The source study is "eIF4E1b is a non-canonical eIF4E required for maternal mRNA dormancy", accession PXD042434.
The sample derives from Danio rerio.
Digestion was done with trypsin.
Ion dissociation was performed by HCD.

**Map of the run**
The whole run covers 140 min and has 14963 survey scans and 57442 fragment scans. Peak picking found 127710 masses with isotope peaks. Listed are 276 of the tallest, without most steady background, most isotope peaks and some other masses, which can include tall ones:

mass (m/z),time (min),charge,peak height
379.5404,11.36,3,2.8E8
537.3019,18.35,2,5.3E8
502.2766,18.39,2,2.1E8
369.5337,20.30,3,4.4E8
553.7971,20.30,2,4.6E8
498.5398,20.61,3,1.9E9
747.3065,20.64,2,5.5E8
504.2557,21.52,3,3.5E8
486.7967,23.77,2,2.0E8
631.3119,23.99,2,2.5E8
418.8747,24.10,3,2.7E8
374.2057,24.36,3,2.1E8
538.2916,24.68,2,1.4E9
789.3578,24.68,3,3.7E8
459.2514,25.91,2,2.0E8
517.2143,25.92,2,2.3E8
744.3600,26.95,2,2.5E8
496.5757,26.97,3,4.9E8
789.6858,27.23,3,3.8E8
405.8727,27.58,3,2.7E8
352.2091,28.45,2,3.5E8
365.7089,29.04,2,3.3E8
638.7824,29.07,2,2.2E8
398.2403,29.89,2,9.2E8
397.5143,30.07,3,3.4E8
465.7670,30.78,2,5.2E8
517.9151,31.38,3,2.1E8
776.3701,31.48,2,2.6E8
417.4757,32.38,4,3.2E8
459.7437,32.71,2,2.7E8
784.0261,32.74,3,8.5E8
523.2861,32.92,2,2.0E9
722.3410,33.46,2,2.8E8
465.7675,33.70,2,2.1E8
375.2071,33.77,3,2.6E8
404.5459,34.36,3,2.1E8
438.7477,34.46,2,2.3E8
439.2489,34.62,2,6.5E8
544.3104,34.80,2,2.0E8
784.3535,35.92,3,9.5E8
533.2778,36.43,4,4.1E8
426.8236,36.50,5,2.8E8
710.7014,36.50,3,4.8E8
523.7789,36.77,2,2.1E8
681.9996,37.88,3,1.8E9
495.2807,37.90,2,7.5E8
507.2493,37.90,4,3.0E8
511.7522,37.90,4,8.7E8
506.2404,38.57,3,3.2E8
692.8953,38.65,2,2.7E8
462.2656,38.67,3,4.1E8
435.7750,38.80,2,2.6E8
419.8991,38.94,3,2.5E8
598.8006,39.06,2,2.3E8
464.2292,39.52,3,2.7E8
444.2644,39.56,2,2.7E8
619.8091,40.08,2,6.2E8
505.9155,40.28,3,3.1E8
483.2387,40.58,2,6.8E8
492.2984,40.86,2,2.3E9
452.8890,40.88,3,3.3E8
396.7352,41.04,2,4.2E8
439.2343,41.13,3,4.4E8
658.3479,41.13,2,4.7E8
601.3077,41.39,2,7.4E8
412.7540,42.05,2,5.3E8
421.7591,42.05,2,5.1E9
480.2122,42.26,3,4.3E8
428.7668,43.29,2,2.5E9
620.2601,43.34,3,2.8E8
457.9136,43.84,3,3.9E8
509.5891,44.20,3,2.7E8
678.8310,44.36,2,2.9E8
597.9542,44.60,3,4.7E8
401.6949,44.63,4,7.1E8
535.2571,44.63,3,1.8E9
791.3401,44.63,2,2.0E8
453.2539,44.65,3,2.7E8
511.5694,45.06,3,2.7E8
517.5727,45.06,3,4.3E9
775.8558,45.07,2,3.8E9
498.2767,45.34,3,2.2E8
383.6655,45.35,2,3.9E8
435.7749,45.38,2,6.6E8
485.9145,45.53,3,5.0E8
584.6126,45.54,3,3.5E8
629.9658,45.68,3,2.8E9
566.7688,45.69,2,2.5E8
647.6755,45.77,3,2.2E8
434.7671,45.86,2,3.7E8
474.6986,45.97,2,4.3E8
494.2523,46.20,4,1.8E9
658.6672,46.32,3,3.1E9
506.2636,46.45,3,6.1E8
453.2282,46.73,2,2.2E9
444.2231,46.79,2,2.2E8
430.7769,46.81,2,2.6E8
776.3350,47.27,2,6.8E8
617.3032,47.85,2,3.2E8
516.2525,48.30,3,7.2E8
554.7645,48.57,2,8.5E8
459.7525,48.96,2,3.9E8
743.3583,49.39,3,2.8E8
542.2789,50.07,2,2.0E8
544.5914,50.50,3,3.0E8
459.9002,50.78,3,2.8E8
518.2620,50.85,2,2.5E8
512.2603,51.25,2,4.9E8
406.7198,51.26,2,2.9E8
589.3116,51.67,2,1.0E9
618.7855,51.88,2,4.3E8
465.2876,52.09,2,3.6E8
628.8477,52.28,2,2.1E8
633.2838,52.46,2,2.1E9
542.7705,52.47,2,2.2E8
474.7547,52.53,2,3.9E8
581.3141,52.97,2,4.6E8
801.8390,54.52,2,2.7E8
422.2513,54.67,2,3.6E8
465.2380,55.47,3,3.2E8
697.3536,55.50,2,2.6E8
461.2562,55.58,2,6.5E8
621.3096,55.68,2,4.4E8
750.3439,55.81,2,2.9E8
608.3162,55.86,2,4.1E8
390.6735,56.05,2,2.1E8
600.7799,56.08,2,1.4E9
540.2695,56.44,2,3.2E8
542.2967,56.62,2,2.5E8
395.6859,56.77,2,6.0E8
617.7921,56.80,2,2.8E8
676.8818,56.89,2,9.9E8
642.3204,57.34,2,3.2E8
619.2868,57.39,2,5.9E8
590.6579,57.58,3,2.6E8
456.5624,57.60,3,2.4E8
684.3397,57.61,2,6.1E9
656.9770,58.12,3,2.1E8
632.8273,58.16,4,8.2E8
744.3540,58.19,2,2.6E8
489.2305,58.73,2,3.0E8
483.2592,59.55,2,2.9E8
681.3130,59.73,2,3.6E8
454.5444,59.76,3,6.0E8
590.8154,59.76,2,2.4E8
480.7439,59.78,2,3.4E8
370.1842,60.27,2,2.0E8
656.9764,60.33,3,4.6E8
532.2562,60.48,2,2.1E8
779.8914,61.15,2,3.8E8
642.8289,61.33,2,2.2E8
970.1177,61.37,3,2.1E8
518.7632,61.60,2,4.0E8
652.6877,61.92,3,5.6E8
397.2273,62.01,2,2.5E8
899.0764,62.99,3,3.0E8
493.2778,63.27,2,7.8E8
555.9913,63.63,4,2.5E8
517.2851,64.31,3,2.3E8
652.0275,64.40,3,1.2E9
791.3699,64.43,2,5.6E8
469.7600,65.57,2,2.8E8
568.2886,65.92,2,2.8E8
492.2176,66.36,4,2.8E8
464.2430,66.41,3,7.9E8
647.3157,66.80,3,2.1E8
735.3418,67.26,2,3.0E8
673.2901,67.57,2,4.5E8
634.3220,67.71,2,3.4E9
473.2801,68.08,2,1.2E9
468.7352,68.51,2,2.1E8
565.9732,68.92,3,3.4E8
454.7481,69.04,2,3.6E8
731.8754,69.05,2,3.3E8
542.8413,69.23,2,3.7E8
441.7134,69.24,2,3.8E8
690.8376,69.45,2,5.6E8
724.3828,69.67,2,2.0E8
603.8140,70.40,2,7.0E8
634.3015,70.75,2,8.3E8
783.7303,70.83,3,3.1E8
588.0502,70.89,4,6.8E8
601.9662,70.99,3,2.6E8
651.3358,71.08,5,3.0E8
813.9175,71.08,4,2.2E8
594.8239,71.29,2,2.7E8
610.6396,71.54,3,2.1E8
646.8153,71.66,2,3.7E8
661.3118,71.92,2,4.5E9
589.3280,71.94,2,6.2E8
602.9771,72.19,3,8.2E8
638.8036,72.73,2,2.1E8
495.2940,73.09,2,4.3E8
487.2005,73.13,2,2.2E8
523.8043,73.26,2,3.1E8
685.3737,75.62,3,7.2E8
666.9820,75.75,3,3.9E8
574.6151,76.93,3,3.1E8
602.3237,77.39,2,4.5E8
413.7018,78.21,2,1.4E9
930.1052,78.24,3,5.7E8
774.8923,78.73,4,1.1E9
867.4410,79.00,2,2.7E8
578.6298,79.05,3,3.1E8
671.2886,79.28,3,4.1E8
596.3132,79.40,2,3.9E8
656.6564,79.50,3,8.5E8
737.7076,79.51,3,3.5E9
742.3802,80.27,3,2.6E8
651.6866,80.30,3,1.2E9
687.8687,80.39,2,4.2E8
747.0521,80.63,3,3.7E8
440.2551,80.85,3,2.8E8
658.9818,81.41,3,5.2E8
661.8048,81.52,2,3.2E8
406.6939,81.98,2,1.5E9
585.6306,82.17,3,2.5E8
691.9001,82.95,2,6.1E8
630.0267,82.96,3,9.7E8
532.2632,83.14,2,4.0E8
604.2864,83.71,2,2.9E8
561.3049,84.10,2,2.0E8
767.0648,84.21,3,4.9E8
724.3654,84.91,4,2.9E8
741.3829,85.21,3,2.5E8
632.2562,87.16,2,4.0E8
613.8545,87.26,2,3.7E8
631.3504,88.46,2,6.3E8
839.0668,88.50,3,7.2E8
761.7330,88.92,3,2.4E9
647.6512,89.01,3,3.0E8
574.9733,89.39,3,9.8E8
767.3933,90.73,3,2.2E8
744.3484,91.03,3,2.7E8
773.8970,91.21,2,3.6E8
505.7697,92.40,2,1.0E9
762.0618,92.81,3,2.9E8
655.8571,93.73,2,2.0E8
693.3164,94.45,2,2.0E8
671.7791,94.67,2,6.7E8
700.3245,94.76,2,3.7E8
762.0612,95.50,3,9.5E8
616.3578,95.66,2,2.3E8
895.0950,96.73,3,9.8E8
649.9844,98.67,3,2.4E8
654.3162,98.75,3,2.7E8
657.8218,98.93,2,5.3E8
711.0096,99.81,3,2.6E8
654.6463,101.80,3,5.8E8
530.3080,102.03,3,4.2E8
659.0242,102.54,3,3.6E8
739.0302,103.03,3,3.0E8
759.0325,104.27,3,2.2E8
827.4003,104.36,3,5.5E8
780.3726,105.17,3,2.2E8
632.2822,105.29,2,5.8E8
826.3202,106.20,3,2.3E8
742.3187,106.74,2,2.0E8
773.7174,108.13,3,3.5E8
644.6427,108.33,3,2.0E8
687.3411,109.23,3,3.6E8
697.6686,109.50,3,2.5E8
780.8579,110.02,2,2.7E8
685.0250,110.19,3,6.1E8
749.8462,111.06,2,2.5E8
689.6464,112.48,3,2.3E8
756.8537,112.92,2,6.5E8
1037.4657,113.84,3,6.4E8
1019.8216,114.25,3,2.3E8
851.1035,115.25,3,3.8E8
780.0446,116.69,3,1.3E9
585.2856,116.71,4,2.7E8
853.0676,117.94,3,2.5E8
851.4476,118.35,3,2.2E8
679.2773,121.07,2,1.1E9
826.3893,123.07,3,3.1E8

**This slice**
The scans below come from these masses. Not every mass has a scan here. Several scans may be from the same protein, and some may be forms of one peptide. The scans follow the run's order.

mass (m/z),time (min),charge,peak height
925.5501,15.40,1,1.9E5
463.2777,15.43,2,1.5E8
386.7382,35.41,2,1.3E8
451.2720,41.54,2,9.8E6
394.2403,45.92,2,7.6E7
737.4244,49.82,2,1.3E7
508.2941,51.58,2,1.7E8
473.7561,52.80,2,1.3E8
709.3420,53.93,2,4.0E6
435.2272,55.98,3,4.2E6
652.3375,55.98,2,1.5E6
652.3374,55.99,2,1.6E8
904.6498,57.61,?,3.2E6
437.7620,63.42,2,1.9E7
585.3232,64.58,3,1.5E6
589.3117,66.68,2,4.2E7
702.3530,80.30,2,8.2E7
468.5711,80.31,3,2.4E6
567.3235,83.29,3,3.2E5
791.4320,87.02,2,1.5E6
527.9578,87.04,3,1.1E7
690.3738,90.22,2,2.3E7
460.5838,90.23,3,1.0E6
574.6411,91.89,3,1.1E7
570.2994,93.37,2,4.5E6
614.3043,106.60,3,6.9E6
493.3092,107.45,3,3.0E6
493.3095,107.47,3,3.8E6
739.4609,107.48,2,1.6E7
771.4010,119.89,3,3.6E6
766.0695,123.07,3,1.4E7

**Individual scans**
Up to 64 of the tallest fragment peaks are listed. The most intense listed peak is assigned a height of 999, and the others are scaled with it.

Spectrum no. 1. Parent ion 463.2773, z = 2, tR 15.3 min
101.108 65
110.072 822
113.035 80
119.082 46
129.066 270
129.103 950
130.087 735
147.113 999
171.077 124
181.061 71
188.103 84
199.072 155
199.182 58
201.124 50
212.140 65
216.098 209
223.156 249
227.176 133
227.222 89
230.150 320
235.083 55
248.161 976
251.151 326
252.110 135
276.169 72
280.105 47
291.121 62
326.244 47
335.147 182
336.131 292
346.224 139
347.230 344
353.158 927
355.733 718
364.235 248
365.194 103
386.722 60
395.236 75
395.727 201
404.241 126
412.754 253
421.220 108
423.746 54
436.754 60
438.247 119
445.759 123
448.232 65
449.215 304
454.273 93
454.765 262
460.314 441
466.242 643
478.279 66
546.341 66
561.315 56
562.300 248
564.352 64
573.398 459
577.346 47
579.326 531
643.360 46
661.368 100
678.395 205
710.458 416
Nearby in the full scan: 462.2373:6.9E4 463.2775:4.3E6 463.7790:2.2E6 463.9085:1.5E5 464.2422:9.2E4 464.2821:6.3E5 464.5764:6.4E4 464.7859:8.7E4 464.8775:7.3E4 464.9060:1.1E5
Suggested sequence: TNHIIVTK - secure, 99%
Source protein: a variant or close relative of Vitellogenin 1 (vtg1, Q1LWN2)
Matched peaks:
- y1, 147.113
- y2, 248.161
- y3, 347.230
- y4, 460.314
- y5, 573.398
- y6, 710.458
- y6++, 355.733
- y7++, 412.754
- b2, 216.098
- b3, 353.158
- b4, 466.242
- b5, 579.326
- b6, 678.395
- y1-H2O, 129.103
- y1-NH3, 130.087
- y2-H2O, 230.150
- y7-NH3++, 404.241
- b2-NH3, 199.072
- b3-H2O, 335.147
- b3-NH3, 336.131
- b4-H2O, 448.232
- b4-NH3, 449.215
- b5-H2O, 561.315
- b5-NH3, 562.300
- b6-NH3, 661.368
- a2, 188.103
- a4, 438.247
- parent-H2O++, 454.273
- parent-NH3++, 454.765
- II-CO internal, 199.182
- VT internal, 201.124
- HI-CO internal, 223.156
- II internal, 227.176
- HI internal, 251.151
- NH internal, 252.110
- IIV internal, 326.244
- HII internal, 364.235
- NHI internal, 365.194
- NHII internal, 478.279
- imm(K), 101.108
- imm(H), 110.072

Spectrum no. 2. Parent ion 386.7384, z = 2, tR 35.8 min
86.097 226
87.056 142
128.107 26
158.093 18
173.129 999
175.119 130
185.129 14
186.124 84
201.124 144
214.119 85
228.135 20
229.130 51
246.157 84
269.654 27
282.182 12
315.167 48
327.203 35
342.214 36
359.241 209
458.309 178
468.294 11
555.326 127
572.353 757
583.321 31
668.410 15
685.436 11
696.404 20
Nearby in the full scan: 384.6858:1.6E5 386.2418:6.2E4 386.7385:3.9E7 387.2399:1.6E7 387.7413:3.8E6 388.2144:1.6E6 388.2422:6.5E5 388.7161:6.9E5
Suggested sequence: SLNVIAR - secure, 99%
Source protein: a variant or close relative of Vitellogenin 1 (vtg1, Q1LWN2)
Matched peaks:
- y1, 175.119
- y2, 246.157
- y3, 359.241
- y4, 458.309
- y5, 572.353
- y6, 685.436
- b2, 201.124
- b3, 315.167
- y1-NH3, 158.093
- y2-NH3, 229.130
- y3-NH3, 342.214
- y5-NH3, 555.326
- y6-NH3, 668.410
- a2, 173.129
- IA internal, 185.129
- NV-CO internal, 186.124
- NV internal, 214.119
- LN internal, 228.135
- LNV internal, 327.203
- imm(L/I), 86.097
- imm(N), 87.056

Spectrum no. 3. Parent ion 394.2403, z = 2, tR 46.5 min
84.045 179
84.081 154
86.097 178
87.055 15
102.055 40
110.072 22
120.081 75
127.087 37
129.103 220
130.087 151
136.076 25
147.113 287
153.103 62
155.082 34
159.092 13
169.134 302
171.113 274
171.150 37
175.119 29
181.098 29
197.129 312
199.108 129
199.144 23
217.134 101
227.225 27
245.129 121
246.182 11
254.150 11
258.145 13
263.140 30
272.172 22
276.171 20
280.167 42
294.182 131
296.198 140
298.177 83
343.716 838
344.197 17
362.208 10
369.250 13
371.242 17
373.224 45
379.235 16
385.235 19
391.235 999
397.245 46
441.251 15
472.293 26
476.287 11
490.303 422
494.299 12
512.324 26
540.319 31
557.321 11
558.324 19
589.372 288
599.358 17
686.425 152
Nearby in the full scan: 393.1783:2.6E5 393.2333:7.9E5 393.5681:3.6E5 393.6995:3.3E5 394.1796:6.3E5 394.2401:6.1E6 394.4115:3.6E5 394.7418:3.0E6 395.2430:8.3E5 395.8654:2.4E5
Suggested sequence: TPVVPFK - secure, 99%
Source protein: a variant or close relative of Vitellogenin 1 (vtg1, Q1LWN2)
Matched peaks:
- y1, 147.113
- y2, 294.182
- y3, 391.235
- y4, 490.303
- y5, 589.372
- y6, 686.425
- y6++, 343.716
- b2, 199.108
- b3, 298.177
- b4, 397.245
- b5, 494.299
- y1-H2O, 129.103
- y1-NH3, 130.087
- y2-H2O, 276.171
- y3-H2O, 373.224
- y4-H2O, 472.293
- b2-H2O, 181.098
- b3-H2O, 280.167
- b4-H2O, 379.235
- b5-H2O, 476.287
- a2, 171.113
- a4, 369.250
- parent-H2O++, 385.235
- PV-CO internal, 169.134
- VV-CO internal, 171.150
- PV internal, 197.129
- VV internal, 199.144
- PF-CO internal, 217.134
- PF internal, 245.129
- PVV internal, 296.198
- VPF internal, 344.197
- PVVPF internal, 540.319
- imm(K-NH3), 84.081
- imm(F), 120.081

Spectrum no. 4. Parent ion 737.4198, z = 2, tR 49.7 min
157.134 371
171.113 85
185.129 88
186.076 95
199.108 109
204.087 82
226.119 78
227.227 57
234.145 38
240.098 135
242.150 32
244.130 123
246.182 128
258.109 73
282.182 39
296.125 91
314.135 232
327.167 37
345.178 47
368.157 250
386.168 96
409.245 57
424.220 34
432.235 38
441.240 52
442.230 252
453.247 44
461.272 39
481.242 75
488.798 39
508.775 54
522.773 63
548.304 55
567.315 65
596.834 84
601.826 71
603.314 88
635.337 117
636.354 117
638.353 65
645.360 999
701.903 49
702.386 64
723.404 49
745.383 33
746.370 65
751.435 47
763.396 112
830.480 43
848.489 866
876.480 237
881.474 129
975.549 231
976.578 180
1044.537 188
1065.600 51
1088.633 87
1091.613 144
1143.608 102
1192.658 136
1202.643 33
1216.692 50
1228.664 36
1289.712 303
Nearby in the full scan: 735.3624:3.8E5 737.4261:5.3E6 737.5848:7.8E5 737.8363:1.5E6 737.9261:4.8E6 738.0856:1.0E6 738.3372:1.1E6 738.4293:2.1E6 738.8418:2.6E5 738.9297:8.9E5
Suggested sequence: ALPTDKPLASAYVK - secure, 99%
Source protein: a variant or close relative of Vitellogenin 1 (vtg1, Q1LWN2)
Matched peaks:
- y2, 246.182
- y3, 409.245
- y5, 567.315
- y6, 638.353
- y7, 751.435
- y8, 848.489
- y9, 976.578
- y9++, 488.798
- y10, 1091.613
- y11, 1192.658
- y11++, 596.834
- y12, 1289.712
- y12++, 645.360
- y13++, 701.903
- b2, 185.129
- b3, 282.182
- b7, 723.404
- b11, 1065.600
- b12, 1228.664
- y8-H2O, 830.480
- y12-H2O++, 636.354
- a2, 157.134
- PT-CO internal, 171.113
- PT internal, 199.108
- DK internal, 244.130
- PTD-H2O internal, 296.125
- PTD internal, 314.135
- TDK-H2O internal, 327.167
- TDK internal, 345.178
- PTDK internal, 442.230
- PLASAY internal, 603.314

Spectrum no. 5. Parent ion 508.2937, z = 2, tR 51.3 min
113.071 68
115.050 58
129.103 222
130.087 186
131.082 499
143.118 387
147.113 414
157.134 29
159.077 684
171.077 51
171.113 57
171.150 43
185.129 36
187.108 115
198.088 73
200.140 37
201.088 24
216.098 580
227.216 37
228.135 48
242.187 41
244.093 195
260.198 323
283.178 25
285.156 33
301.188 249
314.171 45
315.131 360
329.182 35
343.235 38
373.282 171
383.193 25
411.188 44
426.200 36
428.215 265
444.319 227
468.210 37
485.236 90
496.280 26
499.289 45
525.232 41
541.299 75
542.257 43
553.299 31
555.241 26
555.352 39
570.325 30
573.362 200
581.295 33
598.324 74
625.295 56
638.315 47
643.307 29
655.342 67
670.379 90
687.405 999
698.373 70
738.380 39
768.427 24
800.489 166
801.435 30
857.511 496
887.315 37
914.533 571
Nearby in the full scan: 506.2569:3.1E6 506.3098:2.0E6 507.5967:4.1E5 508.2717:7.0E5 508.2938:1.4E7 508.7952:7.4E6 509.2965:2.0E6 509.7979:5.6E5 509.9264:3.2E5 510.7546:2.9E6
Suggested sequence: TGGINEALLK - secure, 99%
Source protein: a variant or close relative of Vitellogenin 1 (vtg1, Q1LWN2)
Matched peaks:
- y1, 147.113
- y2, 260.198
- y3, 373.282
- y4, 444.319
- y5, 573.362
- y6, 687.405
- y7, 800.489
- y8, 857.511
- y9, 914.533
- b2, 159.077
- b3, 216.098
- b4, 329.182
- b7, 643.307
- y1-H2O, 129.103
- y1-NH3, 130.087
- y2-H2O, 242.187
- y5-H2O, 555.352
- y6-NH3, 670.379
- b3-H2O, 198.088
- b5-NH3, 426.200
- b6-NH3, 555.241
- b7-H2O, 625.295
- b8-H2O, 738.380
- a2, 131.082
- a4, 301.188
- parent-H2O++, 499.289
- GG internal, 115.050
- GI-CO internal, 143.118
- AL-CO internal, 157.134
- GI internal, 171.113
- AL internal, 185.129
- IN-CO internal, 200.140
- EA internal, 201.088
- IN internal, 228.135
- NE internal, 244.093
- GIN internal, 285.156
- EAL internal, 314.171
- NEA internal, 315.131
- INEA internal, 428.215

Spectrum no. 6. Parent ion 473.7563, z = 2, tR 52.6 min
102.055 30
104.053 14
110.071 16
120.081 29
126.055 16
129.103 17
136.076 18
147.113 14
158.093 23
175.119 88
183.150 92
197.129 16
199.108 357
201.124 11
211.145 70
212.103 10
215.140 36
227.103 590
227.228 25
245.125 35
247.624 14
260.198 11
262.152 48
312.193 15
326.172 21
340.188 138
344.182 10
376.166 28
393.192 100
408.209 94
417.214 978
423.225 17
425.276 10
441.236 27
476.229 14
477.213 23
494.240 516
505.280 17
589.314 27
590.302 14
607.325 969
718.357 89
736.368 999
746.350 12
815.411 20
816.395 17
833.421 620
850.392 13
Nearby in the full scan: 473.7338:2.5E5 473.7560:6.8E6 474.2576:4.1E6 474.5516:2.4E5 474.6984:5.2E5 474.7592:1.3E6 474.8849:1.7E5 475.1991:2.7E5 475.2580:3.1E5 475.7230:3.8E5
Suggested sequence: IPEITMSR - secure, 99%
Source protein: a variant or close relative of Vitellogenin 1 (vtg1, Q1LWN2)
Matched peaks:
- y1, 175.119
- y2, 262.152
- y3, 393.192
- y4, 494.240
- y4++, 247.624
- y5, 607.325
- y6, 736.368
- y7, 833.421
- y7++, 417.214
- b2, 211.145
- b3, 340.188
- y1-NH3, 158.093
- y2-NH3, 245.125
- y3-NH3, 376.166
- y4-H2O, 476.229
- y4-NH3, 477.213
- y5-H2O, 589.314
- y5-NH3, 590.302
- y6-H2O, 718.357
- y7-H2O, 815.411
- y7-NH3, 816.395
- y7-H2O++, 408.209
- a2, 183.150
- a3, 312.193
- IT-H2O internal, 197.129
- PE-CO internal, 199.108
- IT internal, 215.140
- PE internal, 227.103
- EIT-H2O internal, 326.172
- EIT internal, 344.182
- PEIT internal, 441.236
- imm(E), 102.055
- imm(M), 104.053

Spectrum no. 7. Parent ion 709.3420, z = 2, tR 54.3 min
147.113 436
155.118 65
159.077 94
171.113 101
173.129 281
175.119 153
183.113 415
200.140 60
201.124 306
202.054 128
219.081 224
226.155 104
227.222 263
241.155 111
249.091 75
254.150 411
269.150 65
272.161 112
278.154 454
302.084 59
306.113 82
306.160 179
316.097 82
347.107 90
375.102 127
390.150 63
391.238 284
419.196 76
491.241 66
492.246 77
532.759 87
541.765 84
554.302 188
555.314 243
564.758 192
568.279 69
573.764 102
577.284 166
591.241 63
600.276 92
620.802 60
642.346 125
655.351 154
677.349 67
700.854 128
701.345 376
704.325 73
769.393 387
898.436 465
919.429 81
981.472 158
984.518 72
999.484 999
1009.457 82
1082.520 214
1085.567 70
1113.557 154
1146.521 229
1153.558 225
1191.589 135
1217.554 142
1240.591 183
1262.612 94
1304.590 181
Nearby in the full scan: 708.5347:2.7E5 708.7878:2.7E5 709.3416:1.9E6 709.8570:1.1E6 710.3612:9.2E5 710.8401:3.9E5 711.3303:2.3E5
Suggested sequence: LSAM[+15.9949]TENTYLMK - secure, 99%
Source protein: a variant or close relative of Vitellogenin 1 (vtg1, Q1LWN2)
Matched peaks:
- y1, 147.113
- y2, 278.154
- y3, 391.238
- y4, 554.302
- y5, 655.351
- y6, 769.393
- y7, 898.436
- y8, 999.484
- y9, 1146.521
- y9++, 573.764
- y10, 1217.554
- y11, 1304.590
- b2, 201.124
- b3, 272.161
- b4, 419.196
- y8-H2O, 981.472
- y8-H2O++, 491.241
- y9-CH4SO, 1082.520
- y9-CH4SO++, 541.765
- y9-H2O++, 564.758
- y10-CH4SO, 1153.558
- y10-H2O++, 600.276
- y11-CH4SO, 1240.591
- b2-H2O, 183.113
- b3-H2O, 254.150
- a2, 173.129
- SA internal, 159.077
- AM[+15.9949] internal, 219.081
- M[+15.9949]T internal, 249.091
- SAM[+15.9949] internal, 306.113
- NTYL internal, 492.246
Probable co-eluting peptide: RTLEQQVEEMR, charge 2, m/z 709.86; its peaks: y1 175.119, y2 306.160, y7 919.429, b8 984.518, b9 1113.557, y10 1262.612

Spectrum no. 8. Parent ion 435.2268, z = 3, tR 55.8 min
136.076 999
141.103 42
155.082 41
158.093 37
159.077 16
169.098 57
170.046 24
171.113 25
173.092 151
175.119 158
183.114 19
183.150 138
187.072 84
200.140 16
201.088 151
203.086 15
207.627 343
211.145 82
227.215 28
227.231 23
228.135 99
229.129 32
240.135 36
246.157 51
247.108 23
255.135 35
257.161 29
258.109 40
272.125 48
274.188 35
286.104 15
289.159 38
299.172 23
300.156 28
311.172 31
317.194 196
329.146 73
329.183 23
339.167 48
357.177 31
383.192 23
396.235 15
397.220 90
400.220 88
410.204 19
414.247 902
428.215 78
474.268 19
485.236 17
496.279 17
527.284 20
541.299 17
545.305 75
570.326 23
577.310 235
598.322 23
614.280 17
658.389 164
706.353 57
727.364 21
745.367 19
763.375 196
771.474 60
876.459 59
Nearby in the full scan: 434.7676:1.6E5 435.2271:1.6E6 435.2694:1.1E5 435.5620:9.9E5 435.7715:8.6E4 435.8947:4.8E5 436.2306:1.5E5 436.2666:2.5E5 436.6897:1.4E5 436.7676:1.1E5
Suggested sequence: AEAGVLGEYPAAR - secure, 99%
Source protein: a variant or close relative of Vitellogenin 1 (vtg1, Q1LWN2)
Matched peaks:
- y1, 175.119
- y2, 246.157
- y3, 317.194
- y4, 414.247
- y4++, 207.627
- y5, 577.310
- y5++, 289.159
- y6, 706.353
- y7, 763.375
- y8, 876.459
- b2, 201.088
- b3, 272.125
- b4, 329.146
- b5, 428.215
- b6, 541.299
- b7, 598.322
- b8, 727.364
- y1-NH3, 158.093
- y2-NH3, 229.129
- y4-H2O, 396.235
- y4-NH3, 397.220
- y7-H2O, 745.367
- b5-H2O, 410.204
- a2, 173.092
- a5, 400.220
- a7, 570.326
- PA-CO internal, 141.103
- GE-CO internal, 159.077
- PA internal, 169.098
- LG internal, 171.113
- GE internal, 187.072
- AGV internal, 228.135
- PAA internal, 240.135
- EAG internal, 258.109
- LGE internal, 300.156
- EAGV internal, 357.177
- imm(Y), 136.076

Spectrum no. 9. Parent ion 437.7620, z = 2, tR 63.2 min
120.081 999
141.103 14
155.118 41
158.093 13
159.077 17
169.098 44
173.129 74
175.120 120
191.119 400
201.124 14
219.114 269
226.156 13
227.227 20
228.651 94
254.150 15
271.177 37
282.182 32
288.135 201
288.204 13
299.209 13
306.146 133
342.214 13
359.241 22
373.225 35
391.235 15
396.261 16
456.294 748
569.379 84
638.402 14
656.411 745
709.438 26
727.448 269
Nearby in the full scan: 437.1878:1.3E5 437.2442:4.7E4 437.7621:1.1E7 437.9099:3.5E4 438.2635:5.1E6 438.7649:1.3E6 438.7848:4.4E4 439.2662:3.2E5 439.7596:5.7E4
Suggested sequence: FASIPALR - secure, 99%
Source protein: a variant or close relative of Vitellogenin 1 (vtg1, Q1LWN2)
Matched peaks:
- y1, 175.120
- y2, 288.204
- y3, 359.241
- y4, 456.294
- y4++, 228.651
- y5, 569.379
- y6, 656.411
- y7, 727.448
- b2, 219.114
- b3, 306.146
- y1-NH3, 158.093
- y2-NH3, 271.177
- y3-NH3, 342.214
- y6-H2O, 638.402
- y7-H2O, 709.438
- b3-H2O, 288.135
- a2, 191.119
- PA-CO internal, 141.103
- AS internal, 159.077
- PA internal, 169.098
- SI-CO internal, 173.129
- SI internal, 201.124
- IPA internal, 282.182
- imm(F), 120.081

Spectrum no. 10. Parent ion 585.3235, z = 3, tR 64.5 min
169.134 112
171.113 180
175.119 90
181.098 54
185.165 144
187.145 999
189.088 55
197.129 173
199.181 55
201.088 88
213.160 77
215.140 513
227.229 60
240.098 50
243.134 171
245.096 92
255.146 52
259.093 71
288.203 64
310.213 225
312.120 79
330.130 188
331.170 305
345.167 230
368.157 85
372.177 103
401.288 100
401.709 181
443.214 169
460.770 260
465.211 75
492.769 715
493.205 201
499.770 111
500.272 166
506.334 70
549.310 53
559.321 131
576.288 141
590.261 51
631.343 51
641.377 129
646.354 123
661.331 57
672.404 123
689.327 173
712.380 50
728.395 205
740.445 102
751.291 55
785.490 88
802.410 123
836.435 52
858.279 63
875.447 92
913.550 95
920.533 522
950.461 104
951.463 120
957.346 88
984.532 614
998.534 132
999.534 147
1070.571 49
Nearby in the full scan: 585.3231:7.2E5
Suggested sequence: TIIEEAIPM[+15.9949]VSGPKPR - probable, 90%
Source protein: a variant or close relative of Vitellogenin 1 (vtg1, Q1LWN2)
Matched peaks:
- y1, 175.119
- y6, 641.377
- y7, 740.445
- y9, 984.532
- y9++, 492.769
- y10++, 549.310
- b2, 215.140
- y2-NH3, 255.146
- y9-CH4SO, 920.533
- y9-CH4SO++, 460.770
- b2-H2O, 197.129
- b3-H2O, 310.213
- a2, 187.145
- EEA-H2O internal, 312.120
- EEA internal, 330.130
- IEE internal, 372.177
- IEEA internal, 443.214

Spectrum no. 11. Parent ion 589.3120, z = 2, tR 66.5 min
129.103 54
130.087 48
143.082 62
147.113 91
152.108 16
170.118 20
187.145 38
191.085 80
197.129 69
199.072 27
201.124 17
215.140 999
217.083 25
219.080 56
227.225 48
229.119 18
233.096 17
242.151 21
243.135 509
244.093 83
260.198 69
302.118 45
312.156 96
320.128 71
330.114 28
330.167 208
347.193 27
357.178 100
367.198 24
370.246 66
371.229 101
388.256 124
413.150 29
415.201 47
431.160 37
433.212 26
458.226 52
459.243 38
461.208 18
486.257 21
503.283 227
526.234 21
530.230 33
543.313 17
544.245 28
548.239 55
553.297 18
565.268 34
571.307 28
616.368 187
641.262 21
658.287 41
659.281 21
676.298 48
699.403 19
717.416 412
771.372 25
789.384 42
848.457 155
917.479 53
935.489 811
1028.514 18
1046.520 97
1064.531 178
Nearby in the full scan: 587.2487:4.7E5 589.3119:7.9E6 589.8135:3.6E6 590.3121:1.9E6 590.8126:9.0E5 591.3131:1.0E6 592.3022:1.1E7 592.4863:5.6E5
Suggested sequence: LESMTLDQLK - secure, 99%
Source protein: a variant or close relative of Vitellogenin 1 (vtg1, Q1LWN2)
Matched peaks:
- y1, 147.113
- y2, 260.198
- y3, 388.256
- y4, 503.283
- y5, 616.368
- y6, 717.416
- y7, 848.457
- y8, 935.489
- y9, 1064.531
- b2, 243.135
- b3, 330.167
- b4, 461.208
- y1-H2O, 129.103
- y1-NH3, 130.087
- y3-H2O, 370.246
- y3-NH3, 371.229
- y4-NH3, 486.257
- y6-H2O, 699.403
- y8-H2O, 917.479
- y8-H2O++, 459.243
- y9-H2O, 1046.520
- b3-H2O, 312.156
- b5-H2O, 544.245
- a2, 215.140
- a4, 433.212
- SM-CO internal, 191.085
- ES-H2O internal, 199.072
- LD-CO internal, 201.124
- ES internal, 217.083
- SM internal, 219.080
- LD internal, 229.119
- MT internal, 233.096
- QL internal, 242.151
- DQ internal, 244.093
- SMT-H2O internal, 302.118
- SMT internal, 320.128
- LDQ internal, 357.178
- TLDQ internal, 458.226

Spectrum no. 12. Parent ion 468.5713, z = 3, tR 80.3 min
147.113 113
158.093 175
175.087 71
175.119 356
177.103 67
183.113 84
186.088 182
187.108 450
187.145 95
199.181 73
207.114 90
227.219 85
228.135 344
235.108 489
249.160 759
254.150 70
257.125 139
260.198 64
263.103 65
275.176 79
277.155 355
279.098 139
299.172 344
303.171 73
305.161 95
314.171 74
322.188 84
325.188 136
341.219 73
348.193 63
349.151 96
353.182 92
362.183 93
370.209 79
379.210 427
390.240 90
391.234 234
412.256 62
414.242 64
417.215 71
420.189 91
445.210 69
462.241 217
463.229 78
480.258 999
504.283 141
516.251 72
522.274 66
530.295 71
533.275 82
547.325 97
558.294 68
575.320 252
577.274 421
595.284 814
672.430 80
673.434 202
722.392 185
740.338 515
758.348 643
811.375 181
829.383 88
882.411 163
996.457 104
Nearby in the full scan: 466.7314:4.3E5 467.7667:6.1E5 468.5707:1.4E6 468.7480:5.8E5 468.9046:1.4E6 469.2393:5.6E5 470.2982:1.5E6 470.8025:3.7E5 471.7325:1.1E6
Suggested sequence: YILNAAYDTGFR - secure, 99%
Source protein: a variant or close relative of Vitellogenin 1 (vtg1, Q1LWN2)
Matched peaks:
- y1, 175.119
- y2, 322.188
- y3, 379.210
- y4, 480.258
- y5, 595.284
- y6, 758.348
- y7, 829.383
- b2, 277.155
- b3, 390.240
- b4, 504.283
- b5, 575.320
- y1-NH3, 158.093
- y2-NH3, 305.161
- y3-NH3, 362.183
- y4-NH3, 463.229
- y5-H2O, 577.274
- y6-H2O, 740.338
- y7-H2O, 811.375
- y8-H2O, 882.411
- y9-H2O, 996.457
- b5-NH3, 558.294
- a2, 249.160
- a5, 547.325
- NA internal, 186.088
- AY-CO internal, 207.114
- LN internal, 228.135
- AY internal, 235.108
- NAA internal, 257.125
- YD internal, 279.098
- LNA internal, 299.172
- ILN internal, 341.219
- LNAA internal, 370.209
- ILNA internal, 412.256
- NAAY internal, 420.189

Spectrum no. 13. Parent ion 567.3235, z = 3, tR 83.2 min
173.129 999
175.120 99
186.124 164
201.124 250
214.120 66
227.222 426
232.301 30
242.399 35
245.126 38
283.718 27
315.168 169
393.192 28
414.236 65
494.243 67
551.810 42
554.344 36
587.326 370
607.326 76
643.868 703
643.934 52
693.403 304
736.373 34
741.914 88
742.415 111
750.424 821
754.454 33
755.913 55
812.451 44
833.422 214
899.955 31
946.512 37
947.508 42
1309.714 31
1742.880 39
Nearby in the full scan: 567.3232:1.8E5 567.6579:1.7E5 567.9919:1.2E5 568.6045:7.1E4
Against scan 6, the neutral mass is about 753.45 Da heavier. Recurring here: that scan's y1, y3, y4, y5, y6 and y7.
Suggested sequence: SLNVIARIPEITMSR - secure, 99%
Source protein: a variant or close relative of Vitellogenin 1 (vtg1, Q1LWN2)
Matched peaks:
- y1, 175.120
- y3, 393.192
- y4, 494.243
- y5, 607.326
- y6, 736.373
- y7, 833.422
- y8, 946.512
- y9++, 551.810
- y10++, 587.326
- y11++, 643.868
- y12++, 693.403
- y13++, 750.424
- b2, 201.124
- b3, 315.168
- b4, 414.236
- b7, 754.454
- y2-NH3, 245.126
- y13-NH3++, 741.914
- a2, 173.129
- NV-CO internal, 186.124
- NV internal, 214.120
- y13-NH3++ isotope, 742.415
- y8 isotope, 947.508

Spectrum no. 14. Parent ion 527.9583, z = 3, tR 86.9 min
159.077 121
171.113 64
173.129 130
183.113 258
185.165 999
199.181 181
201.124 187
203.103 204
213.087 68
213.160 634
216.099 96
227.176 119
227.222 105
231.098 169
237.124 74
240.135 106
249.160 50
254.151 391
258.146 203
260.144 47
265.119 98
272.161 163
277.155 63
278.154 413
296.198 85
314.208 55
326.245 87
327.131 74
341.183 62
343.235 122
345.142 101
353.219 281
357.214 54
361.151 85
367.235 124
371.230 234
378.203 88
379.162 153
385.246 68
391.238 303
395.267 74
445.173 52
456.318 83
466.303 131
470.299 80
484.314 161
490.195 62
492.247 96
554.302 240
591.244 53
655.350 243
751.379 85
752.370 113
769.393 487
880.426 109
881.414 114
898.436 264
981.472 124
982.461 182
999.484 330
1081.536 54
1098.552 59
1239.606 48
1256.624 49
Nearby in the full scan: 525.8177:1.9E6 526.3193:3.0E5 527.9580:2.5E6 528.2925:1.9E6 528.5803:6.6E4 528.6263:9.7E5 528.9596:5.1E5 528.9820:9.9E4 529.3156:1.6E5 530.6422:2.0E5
Suggested sequence: VLLSAVTENTYLMK - secure, 99%
Source protein: a variant or close relative of Vitellogenin 1 (vtg1, Q1LWN2)
Matched peaks:
- y2, 278.154
- y3, 391.238
- y4, 554.302
- y5, 655.350
- y6, 769.393
- y7, 898.436
- y8, 999.484
- y9, 1098.552
- y11, 1256.624
- b2, 213.160
- b3, 326.245
- b5, 484.314
- y2-H2O, 260.144
- y6-H2O, 751.379
- y6-NH3, 752.370
- y7-H2O, 880.426
- y7-NH3, 881.414
- y8-H2O, 981.472
- y8-NH3, 982.461
- y9-NH3, 1081.536
- y11-NH3, 1239.606
- b4-H2O, 395.267
- b5-H2O, 466.303
- a2, 185.165
- a5, 456.318
- SA internal, 159.077
- AV internal, 171.113
- LS-CO internal, 173.129
- LS-H2O internal, 183.113
- LL-CO internal, 199.181
- LS internal, 201.124
- TE-CO internal, 203.103
- TE-H2O internal, 213.087
- NT internal, 216.099
- LL internal, 227.176
- TE internal, 231.098
- TY-CO internal, 237.124
- SAV-H2O internal, 240.135
- YL-CO internal, 249.160
- LSA-H2O internal, 254.151
- SAV internal, 258.146
- TY internal, 265.119
- LSA internal, 272.161
- YL internal, 277.155
- LLS-H2O internal, 296.198
- LLS internal, 314.208
- TEN-H2O internal, 327.131
- TEN internal, 345.142
- NTY-H2O internal, 361.151
- LSAV internal, 371.230
- TYL internal, 378.203
- NTY internal, 379.162
- LLSA internal, 385.246
- NTYL internal, 492.247

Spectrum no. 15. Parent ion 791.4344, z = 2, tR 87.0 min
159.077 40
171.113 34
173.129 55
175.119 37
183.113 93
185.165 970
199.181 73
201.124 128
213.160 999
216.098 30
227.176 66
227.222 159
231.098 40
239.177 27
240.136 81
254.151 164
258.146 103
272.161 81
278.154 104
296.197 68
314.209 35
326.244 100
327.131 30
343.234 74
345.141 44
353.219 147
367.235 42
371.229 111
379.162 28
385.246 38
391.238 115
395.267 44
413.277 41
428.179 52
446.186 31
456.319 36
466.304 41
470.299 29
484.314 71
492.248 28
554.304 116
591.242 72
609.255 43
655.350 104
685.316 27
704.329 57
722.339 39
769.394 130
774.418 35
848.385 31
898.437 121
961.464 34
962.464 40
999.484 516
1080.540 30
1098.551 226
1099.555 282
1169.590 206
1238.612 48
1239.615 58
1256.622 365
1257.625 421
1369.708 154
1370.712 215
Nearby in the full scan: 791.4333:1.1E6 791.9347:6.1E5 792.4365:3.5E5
The same neutral mass as scan 14, in a different charge state and at about the same time. Shared peaks include that scan's y3, y4, y5, y6, y7, y8, y9 and y11.
Suggested sequence: VLLSAVTENTYLMK - secure, 99%
Source protein: a variant or close relative of Vitellogenin 1 (vtg1, Q1LWN2)
Matched peaks:
- y2, 278.154
- y3, 391.238
- y4, 554.304
- y5, 655.350
- y6, 769.394
- y7, 898.437
- y8, 999.484
- y9, 1098.551
- y10, 1169.590
- y11, 1256.622
- y12, 1369.708
- b2, 213.160
- b3, 326.244
- b4, 413.277
- b5, 484.314
- y9-H2O, 1080.540
- y11-H2O, 1238.612
- b4-H2O, 395.267
- b5-H2O, 466.304
- a2, 185.165
- a5, 456.319
- SA internal, 159.077
- AV internal, 171.113
- LS-CO internal, 173.129
- LS-H2O internal, 183.113
- LL-CO internal, 199.181
- LS internal, 201.124
- NT internal, 216.098
- LL internal, 227.176
- TE internal, 231.098
- SAV-H2O internal, 240.136
- LSA-H2O internal, 254.151
- SAV internal, 258.146
- LSA internal, 272.161
- LLS-H2O internal, 296.197
- LLS internal, 314.209
- TEN-H2O internal, 327.131
- TEN internal, 345.141
- LSAV internal, 371.229
- NTY internal, 379.162
- LLSA internal, 385.246
- TENT internal, 446.186
- NTYL internal, 492.248
- y9 isotope, 1099.555
- y11-H2O isotope, 1239.615
- y11 isotope, 1257.625
- y12 isotope, 1370.712

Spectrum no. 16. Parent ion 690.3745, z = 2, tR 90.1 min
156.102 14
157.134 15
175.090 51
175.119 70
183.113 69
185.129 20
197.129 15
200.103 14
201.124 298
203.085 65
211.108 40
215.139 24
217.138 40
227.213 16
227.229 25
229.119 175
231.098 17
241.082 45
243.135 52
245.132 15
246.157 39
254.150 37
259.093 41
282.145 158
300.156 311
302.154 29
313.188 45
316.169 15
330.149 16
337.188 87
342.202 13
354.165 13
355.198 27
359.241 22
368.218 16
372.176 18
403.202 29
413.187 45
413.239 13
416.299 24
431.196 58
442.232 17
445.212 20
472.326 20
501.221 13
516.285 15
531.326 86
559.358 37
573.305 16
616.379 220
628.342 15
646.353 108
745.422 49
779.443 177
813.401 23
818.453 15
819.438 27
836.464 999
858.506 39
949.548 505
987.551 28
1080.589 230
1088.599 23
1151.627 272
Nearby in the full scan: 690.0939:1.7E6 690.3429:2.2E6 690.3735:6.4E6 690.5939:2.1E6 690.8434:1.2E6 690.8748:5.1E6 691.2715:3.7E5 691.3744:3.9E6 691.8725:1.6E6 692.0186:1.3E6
Suggested sequence: EVAMLGYGSLIAR - secure, 99%
Source protein: a variant or close relative of Vitellogenin 1 (vtg1, Q1LWN2)
Matched peaks:
- y1, 175.119
- y2, 246.157
- y3, 359.241
- y4, 472.326
- y5, 559.358
- y6, 616.379
- y7, 779.443
- y8, 836.464
- y9, 949.548
- y10, 1080.589
- y11, 1151.627
- b2, 229.119
- b3, 300.156
- b4, 431.196
- y8-H2O, 818.453
- y8-NH3, 819.438
- b2-H2O, 211.108
- b3-H2O, 282.145
- b4-H2O, 413.187
- a2, 201.124
- a4, 403.202
- IA-CO internal, 157.134
- AM-CO internal, 175.090
- IA internal, 185.129
- AM internal, 203.085
- ML-CO internal, 217.138
- ML internal, 245.132
- VAM internal, 302.154
- AML internal, 316.169

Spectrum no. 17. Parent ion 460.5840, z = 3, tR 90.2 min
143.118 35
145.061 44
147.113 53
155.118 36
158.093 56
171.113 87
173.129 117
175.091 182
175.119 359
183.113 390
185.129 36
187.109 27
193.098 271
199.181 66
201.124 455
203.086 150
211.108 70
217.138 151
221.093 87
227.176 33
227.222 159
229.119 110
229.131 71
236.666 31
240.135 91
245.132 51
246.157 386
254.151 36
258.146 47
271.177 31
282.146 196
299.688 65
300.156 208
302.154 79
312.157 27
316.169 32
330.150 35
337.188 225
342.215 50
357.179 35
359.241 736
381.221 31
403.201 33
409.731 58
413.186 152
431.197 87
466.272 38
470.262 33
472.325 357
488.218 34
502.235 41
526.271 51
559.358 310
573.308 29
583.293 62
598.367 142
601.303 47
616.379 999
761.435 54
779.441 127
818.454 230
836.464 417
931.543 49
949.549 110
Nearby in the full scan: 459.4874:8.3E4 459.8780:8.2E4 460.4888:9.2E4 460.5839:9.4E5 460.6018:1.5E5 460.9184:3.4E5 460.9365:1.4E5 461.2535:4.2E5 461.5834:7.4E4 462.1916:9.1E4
Same neutral mass as scan 16, in a different charge state and at about the same time. The peaks in common include that scan's y2, y3, y4, y5, y6, y7, y8 and y9.
Suggested sequence: EVAMLGYGSLIAR - secure, 99%
Source protein: a variant or close relative of Vitellogenin 1 (vtg1, Q1LWN2)
Matched peaks:
- y1, 175.119
- y2, 246.157
- y3, 359.241
- y4, 472.325
- y4++, 236.666
- y5, 559.358
- y6, 616.379
- y7, 779.441
- y8, 836.464
- y9, 949.549
- b2, 229.119
- b3, 300.156
- b4, 431.197
- b6, 601.303
- y1-NH3, 158.093
- y2-NH3, 229.131
- y3-NH3, 342.215
- y5-H2O++, 271.177
- y6-H2O, 598.367
- y6-H2O++, 299.688
- y7-H2O, 761.435
- y7-H2O++, 381.221
- y8-H2O, 818.454
- y8-H2O++, 409.731
- y9-H2O, 931.543
- y9-H2O++, 466.272
- b2-H2O, 211.108
- b3-H2O, 282.146
- b4-H2O, 413.186
- b5-H2O, 526.271
- b6-H2O, 583.293
- a2, 201.124
- a4, 403.201
- a6, 573.308
- VA-CO internal, 143.118
- GS internal, 145.061
- VA internal, 171.113
- AM-CO internal, 175.091
- IA internal, 185.129
- GY-CO internal, 193.098
- LI-CO internal, 199.181
- AM internal, 203.086
- ML-CO internal, 217.138
- GY internal, 221.093
- LI internal, 227.176
- GSL-H2O internal, 240.135
- ML internal, 245.132
- GSL internal, 258.146
- VAM internal, 302.154
- AML internal, 316.169

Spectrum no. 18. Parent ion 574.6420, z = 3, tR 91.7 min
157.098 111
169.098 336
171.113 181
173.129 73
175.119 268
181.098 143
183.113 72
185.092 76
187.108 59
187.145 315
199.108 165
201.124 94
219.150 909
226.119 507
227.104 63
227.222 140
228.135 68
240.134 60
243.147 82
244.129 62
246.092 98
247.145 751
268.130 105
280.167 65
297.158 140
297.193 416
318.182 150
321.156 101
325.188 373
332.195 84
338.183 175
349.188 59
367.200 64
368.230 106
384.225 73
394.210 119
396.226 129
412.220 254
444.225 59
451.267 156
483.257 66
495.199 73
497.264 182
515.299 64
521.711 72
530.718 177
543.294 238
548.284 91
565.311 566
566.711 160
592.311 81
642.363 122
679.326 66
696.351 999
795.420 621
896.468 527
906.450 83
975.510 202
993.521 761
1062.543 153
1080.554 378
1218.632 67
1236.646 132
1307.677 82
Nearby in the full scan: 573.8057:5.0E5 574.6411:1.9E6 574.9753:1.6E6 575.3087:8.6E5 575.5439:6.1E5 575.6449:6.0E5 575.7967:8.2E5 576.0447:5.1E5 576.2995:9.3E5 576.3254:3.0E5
Suggested sequence: VFAPAGVSPTVMNLYR - secure, 99%
Source protein: a variant or close relative of Vitellogenin 1 (vtg1, Q1LWN2)
Matched peaks:
- y1, 175.119
- y2, 338.183
- y3, 451.267
- y4, 565.311
- y5, 696.351
- y6, 795.420
- y7, 896.468
- y8, 993.521
- y8++, 497.264
- y9, 1080.554
- y11, 1236.646
- y12, 1307.677
- b2, 247.145
- b3, 318.182
- b6, 543.294
- b7, 642.363
- y2-NH3, 321.156
- y4-NH3, 548.284
- y5-NH3, 679.326
- y8-H2O, 975.510
- y9-H2O, 1062.543
- y11-H2O, 1218.632
- a2, 219.150
- a6, 515.299
- GV internal, 157.098
- AP internal, 169.098
- PT-CO internal, 171.113
- TV-CO internal, 173.129
- PT-H2O internal, 181.098
- TV-H2O internal, 183.113
- SP internal, 185.092
- VS internal, 187.108
- PT internal, 199.108
- TV internal, 201.124
- PAG internal, 226.119
- NL internal, 228.135
- APA internal, 240.134
- GVS internal, 244.129
- MN internal, 246.092
- APAG internal, 297.158
- PAGV internal, 325.188
- PAGVS internal, 412.220

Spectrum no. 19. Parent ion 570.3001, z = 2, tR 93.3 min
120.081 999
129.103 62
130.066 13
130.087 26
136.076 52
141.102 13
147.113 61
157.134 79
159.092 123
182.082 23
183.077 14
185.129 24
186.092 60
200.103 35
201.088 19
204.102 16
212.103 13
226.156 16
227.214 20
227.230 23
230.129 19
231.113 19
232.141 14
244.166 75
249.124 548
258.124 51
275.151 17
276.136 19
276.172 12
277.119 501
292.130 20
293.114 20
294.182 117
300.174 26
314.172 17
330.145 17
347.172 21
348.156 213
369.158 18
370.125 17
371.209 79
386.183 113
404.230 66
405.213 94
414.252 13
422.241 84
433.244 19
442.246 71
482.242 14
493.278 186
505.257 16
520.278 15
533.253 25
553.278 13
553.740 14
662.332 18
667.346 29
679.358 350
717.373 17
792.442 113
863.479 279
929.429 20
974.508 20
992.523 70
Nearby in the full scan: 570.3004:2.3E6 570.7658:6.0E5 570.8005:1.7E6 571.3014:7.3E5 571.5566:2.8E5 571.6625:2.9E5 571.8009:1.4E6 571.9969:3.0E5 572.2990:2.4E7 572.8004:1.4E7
Suggested sequence: FEAIWAQFK - secure, 99%
Source protein: a variant or close relative of Vitellogenin 1 (vtg1, Q1LWN2)
Matched peaks:
- y1, 147.113
- y2, 294.182
- y3, 422.241
- y4, 493.278
- y5, 679.358
- y6, 792.442
- y7, 863.479
- y8, 992.523
- b2, 277.119
- b3, 348.156
- y1-H2O, 129.103
- y1-NH3, 130.087
- y2-H2O, 276.172
- y3-H2O, 404.230
- y3-NH3, 405.213
- y5-NH3, 662.332
- y8-H2O, 974.508
- b3-H2O, 330.145
- a2, 249.124
- AI-CO internal, 157.134
- EA-H2O internal, 183.077
- AI internal, 185.129
- AQ internal, 200.103
- EA internal, 201.088
- WA-CO internal, 230.129
- WA internal, 258.124
- QF internal, 276.136
- IW internal, 300.174
- EAI internal, 314.172
- AQF internal, 347.172
- AIW internal, 371.209
- WAQ internal, 386.183
- AIWA internal, 442.246
- WAQF internal, 533.253
- imm(F), 120.081
- imm(W), 159.092

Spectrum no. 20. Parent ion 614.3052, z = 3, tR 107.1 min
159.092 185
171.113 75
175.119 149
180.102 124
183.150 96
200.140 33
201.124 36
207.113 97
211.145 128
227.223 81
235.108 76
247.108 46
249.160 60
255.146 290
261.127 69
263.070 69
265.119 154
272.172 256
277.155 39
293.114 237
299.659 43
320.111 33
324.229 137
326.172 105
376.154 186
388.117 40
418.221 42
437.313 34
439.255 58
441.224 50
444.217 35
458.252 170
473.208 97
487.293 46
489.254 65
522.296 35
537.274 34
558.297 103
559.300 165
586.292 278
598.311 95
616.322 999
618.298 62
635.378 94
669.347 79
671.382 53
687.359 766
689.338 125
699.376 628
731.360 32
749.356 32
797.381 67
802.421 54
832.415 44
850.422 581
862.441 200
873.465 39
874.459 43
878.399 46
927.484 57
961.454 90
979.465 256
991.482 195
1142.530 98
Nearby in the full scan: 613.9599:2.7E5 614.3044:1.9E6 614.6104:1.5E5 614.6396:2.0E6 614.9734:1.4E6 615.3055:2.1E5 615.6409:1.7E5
Suggested sequence: LM[+15.9949]DPLLYEYAGTWPR - secure, 99%
Source protein: a variant or close relative of Vitellogenin 1 (vtg1, Q1LWN2)
Matched peaks:
- y1, 175.119
- y2, 272.172
- y3, 458.252
- y4, 559.300
- y5, 616.322
- y6, 687.359
- y7, 850.422
- y8, 979.465
- y9, 1142.530
- y12+++, 489.254
- b2, 261.127
- b3, 376.154
- b4, 473.208
- b5, 586.292
- b6, 699.376
- b7, 862.441
- b8, 991.482
- y2-NH3, 255.146
- y3-NH3, 441.224
- y5-H2O, 598.311
- y5-H2O++, 299.659
- y6-H2O, 669.347
- y7-H2O, 832.415
- y8-H2O, 961.454
- b5-CH4SO, 522.296
- b6-CH4SO, 635.378
- b8-CH4SO, 927.484
- a5, 558.297
- a6, 671.382
- PL-CO internal, 183.150
- YA-CO internal, 207.113
- PL internal, 211.145
- YA internal, 235.108
- LY-CO internal, 249.160
- M[+15.9949]D internal, 263.070
- YE-CO internal, 265.119
- LY internal, 277.155
- YE internal, 293.114
- PLL internal, 324.229
- DPL internal, 326.172
- DPLL internal, 439.255
- PLLY internal, 487.293
- imm(W), 159.092

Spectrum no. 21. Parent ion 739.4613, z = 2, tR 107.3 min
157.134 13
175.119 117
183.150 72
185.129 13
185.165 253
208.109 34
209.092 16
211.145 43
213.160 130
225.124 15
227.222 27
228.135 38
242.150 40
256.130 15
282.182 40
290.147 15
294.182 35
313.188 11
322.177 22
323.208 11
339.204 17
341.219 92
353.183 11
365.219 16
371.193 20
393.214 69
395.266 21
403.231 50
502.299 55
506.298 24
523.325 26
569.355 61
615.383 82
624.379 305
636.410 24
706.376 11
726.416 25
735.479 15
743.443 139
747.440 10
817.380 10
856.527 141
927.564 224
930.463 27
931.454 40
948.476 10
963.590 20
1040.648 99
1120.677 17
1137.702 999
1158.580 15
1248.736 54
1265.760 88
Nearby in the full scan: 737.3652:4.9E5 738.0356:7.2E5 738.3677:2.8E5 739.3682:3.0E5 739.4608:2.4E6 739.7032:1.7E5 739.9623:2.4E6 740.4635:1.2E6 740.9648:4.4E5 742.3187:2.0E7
Suggested sequence: LVQPIALQLVLDR - secure, 99%
Source protein: a variant or close relative of Vitellogenin 1 (vtg1, Q1LWN2)
Matched peaks:
- y1, 175.119
- y2, 290.147
- y3, 403.231
- y4, 502.299
- y5, 615.383
- y6, 743.443
- y7, 856.527
- y8, 927.564
- y9, 1040.648
- y10, 1137.702
- y10++, 569.355
- y11, 1265.760
- b2, 213.160
- b3, 341.219
- b7, 735.479
- y6-NH3, 726.416
- y10-NH3, 1120.677
- y11-NH3, 1248.736
- y11-H2O++, 624.379
- b3-H2O, 323.208
- a2, 185.165
- IA-CO internal, 157.134
- PI-CO internal, 183.150
- IA internal, 185.129
- PI internal, 211.145
- VQ internal, 228.135
- LQ internal, 242.150
- PIA internal, 282.182
- ALQ internal, 313.188
- QPI internal, 339.204
- PIAL internal, 395.266
- PIALQ internal, 523.325
- PIALQL internal, 636.410

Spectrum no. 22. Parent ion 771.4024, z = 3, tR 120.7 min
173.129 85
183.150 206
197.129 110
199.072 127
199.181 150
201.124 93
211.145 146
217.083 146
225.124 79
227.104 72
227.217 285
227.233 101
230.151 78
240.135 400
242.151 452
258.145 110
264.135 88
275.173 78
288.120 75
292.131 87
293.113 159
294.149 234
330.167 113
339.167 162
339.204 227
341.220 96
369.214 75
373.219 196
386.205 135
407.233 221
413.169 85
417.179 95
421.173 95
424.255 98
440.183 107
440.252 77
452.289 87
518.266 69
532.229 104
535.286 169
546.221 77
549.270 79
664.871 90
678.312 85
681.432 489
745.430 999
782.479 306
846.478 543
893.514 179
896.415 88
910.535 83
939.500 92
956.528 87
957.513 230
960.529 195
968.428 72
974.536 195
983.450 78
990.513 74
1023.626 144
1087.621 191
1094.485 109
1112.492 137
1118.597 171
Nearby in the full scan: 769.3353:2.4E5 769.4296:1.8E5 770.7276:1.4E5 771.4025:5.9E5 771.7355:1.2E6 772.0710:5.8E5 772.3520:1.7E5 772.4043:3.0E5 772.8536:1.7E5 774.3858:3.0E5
Suggested sequence: GSLQYEFASEILQTPIQLM[+15.9949]K - uncertain, 50%; else GSLQYEFASEILQTPLQLM[+15.9949]K - uncertain, 50%
These differ only by I and L, which have the same mass.
Source protein: a variant or close relative of Vitellogenin 1 (vtg1, Q1LWN2)
Matched peaks (best match):
- y2, 294.149
- y3, 407.233
- y6, 745.430
- y6++, 373.219
- y7, 846.478
- y8, 974.536
- y9, 1087.621
- b3, 258.145
- b4, 386.205
- b5, 549.270
- b6, 678.312
- b8, 896.415
- b9, 983.450
- b10, 1112.492
- y4-NH3, 518.266
- y6-CH4SO, 681.432
- y6-CH4SO++, 341.220
- y7-CH4SO, 782.479
- y8-CH4SO, 910.535
- y8-H2O, 956.528
- y8-NH3, 957.513
- y9-CH4SO, 1023.626
- b3-H2O, 240.135
- b10-H2O, 1094.485
- a3, 230.151
- SL-CO internal, 173.129
- PI-CO internal, 183.150
- SE-H2O internal, 199.072
- SL internal, 201.124
- PI internal, 211.145
- SE internal, 217.083
- LQ internal, 242.151
- QY-CO internal, 264.135
- ASE internal, 288.120
- QY internal, 292.131
- YE internal, 293.113
- SEI internal, 330.167
- PIQ internal, 339.204
- QYE internal, 421.173
- YEF internal, 440.183
- LQTP internal, 440.252
- PIQL internal, 452.289

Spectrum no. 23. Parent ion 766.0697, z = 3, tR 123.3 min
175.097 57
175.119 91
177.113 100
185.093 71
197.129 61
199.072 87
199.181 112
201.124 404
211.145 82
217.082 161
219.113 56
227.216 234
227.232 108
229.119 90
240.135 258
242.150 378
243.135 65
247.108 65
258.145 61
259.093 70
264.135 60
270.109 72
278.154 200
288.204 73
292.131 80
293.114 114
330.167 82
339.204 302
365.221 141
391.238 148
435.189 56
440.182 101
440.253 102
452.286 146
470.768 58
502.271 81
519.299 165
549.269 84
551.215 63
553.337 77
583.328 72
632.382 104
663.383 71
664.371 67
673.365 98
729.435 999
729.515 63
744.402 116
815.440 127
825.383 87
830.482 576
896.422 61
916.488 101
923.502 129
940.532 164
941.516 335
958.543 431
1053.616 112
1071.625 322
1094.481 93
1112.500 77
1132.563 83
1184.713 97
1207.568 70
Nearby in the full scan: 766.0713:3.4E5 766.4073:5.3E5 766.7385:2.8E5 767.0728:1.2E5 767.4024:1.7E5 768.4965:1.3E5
Suggested sequence: GSLQYEFASEILQTPIQLMK - uncertain, 50%; else GSLQYEFASEILQTPLQLMK - uncertain, 50%
These differ only by I and L, which have the same mass.
Source protein: a variant or close relative of Vitellogenin 1 (vtg1, Q1LWN2)
Matched peaks (best match):
- y2, 278.154
- y3, 391.238
- y4, 519.299
- y5, 632.382
- y6, 729.435
- y6++, 365.221
- y7, 830.482
- y8, 958.543
- y9, 1071.625
- y10, 1184.713
- b3, 258.145
- b5, 549.269
- b7, 825.383
- b8, 896.422
- b10, 1112.500
- y4-NH3, 502.271
- y8-H2O, 940.532
- y8-NH3, 941.516
- y8-H2O++, 470.768
- y9-H2O, 1053.616
- b3-H2O, 240.135
- b10-H2O, 1094.481
- b11-H2O, 1207.568
- SE-H2O internal, 199.072
- SL internal, 201.124
- PI internal, 211.145
- SE internal, 217.082
- FA internal, 219.113
- LQ internal, 242.150
- EI internal, 243.135
- QY-CO internal, 264.135
- QY internal, 292.131
- YE internal, 293.114
- SEI internal, 330.167
- PIQ internal, 339.204
- EFAS internal, 435.189
- YEF internal, 440.182
- LQTP internal, 440.253
- PIQL internal, 452.286
- PIQLM internal, 583.328

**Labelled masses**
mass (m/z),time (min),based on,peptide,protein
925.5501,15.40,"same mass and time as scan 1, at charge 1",TNHIIVTK,a variant or close relative of vtg1
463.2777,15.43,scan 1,TNHIIVTK,a variant or close relative of vtg1
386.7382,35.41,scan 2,SLNVIAR,a variant or close relative of vtg1
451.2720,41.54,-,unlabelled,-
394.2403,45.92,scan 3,TPVVPFK,a variant or close relative of vtg1
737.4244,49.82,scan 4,ALPTDKPLASAYVK,a variant or close relative of vtg1
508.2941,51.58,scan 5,TGGINEALLK,a variant or close relative of vtg1
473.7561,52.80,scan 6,IPEITMSR,a variant or close relative of vtg1
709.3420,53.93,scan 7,LSAM[+15.9949]TENTYLMK,a variant or close relative of vtg1
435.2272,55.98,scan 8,AEAGVLGEYPAAR,a variant or close relative of vtg1
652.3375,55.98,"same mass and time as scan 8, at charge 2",AEAGVLGEYPAAR,a variant or close relative of vtg1
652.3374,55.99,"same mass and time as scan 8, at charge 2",AEAGVLGEYPAAR,a variant or close relative of vtg1
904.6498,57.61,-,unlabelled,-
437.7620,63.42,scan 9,FASIPALR,a variant or close relative of vtg1
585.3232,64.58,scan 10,TIIEEAIPM[+15.9949]VSGPKPR,a variant or close relative of vtg1
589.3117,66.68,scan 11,LESMTLDQLK,a variant or close relative of vtg1
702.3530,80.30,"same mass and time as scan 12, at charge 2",YILNAAYDTGFR,a variant or close relative of vtg1
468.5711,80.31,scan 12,YILNAAYDTGFR,a variant or close relative of vtg1
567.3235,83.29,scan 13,SLNVIARIPEITMSR,a variant or close relative of vtg1
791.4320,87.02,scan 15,VLLSAVTENTYLMK,a variant or close relative of vtg1
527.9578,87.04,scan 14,VLLSAVTENTYLMK,a variant or close relative of vtg1
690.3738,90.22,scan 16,EVAMLGYGSLIAR,a variant or close relative of vtg1
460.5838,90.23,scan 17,EVAMLGYGSLIAR,a variant or close relative of vtg1
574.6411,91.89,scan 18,VFAPAGVSPTVMNLYR,a variant or close relative of vtg1
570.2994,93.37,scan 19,FEAIWAQFK,a variant or close relative of vtg1
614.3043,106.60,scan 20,LM[+15.9949]DPLLYEYAGTWPR,a variant or close relative of vtg1
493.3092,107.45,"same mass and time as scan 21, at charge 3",LVQPIALQLVLDR,a variant or close relative of vtg1
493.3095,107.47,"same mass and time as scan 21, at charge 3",LVQPIALQLVLDR,a variant or close relative of vtg1
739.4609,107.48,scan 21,LVQPIALQLVLDR,a variant or close relative of vtg1
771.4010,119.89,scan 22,GSLQYEFASEILQTPIQLM[+15.9949]K (I or L uncertain),a variant or close relative of vtg1
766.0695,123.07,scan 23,GSLQYEFASEILQTPIQLMK (I or L uncertain),a variant or close relative of vtg1

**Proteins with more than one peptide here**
- Scans 1, 2, 3, 4, 5, 6, 7, 8, 9, 10, 11, 12, 13, 14, 15, 16, 17, 18, 19, 20, 21, 22 and 23: 20 peptides of Vitellogenin 1 (vtg1, Q1LWN2) or of its close relatives.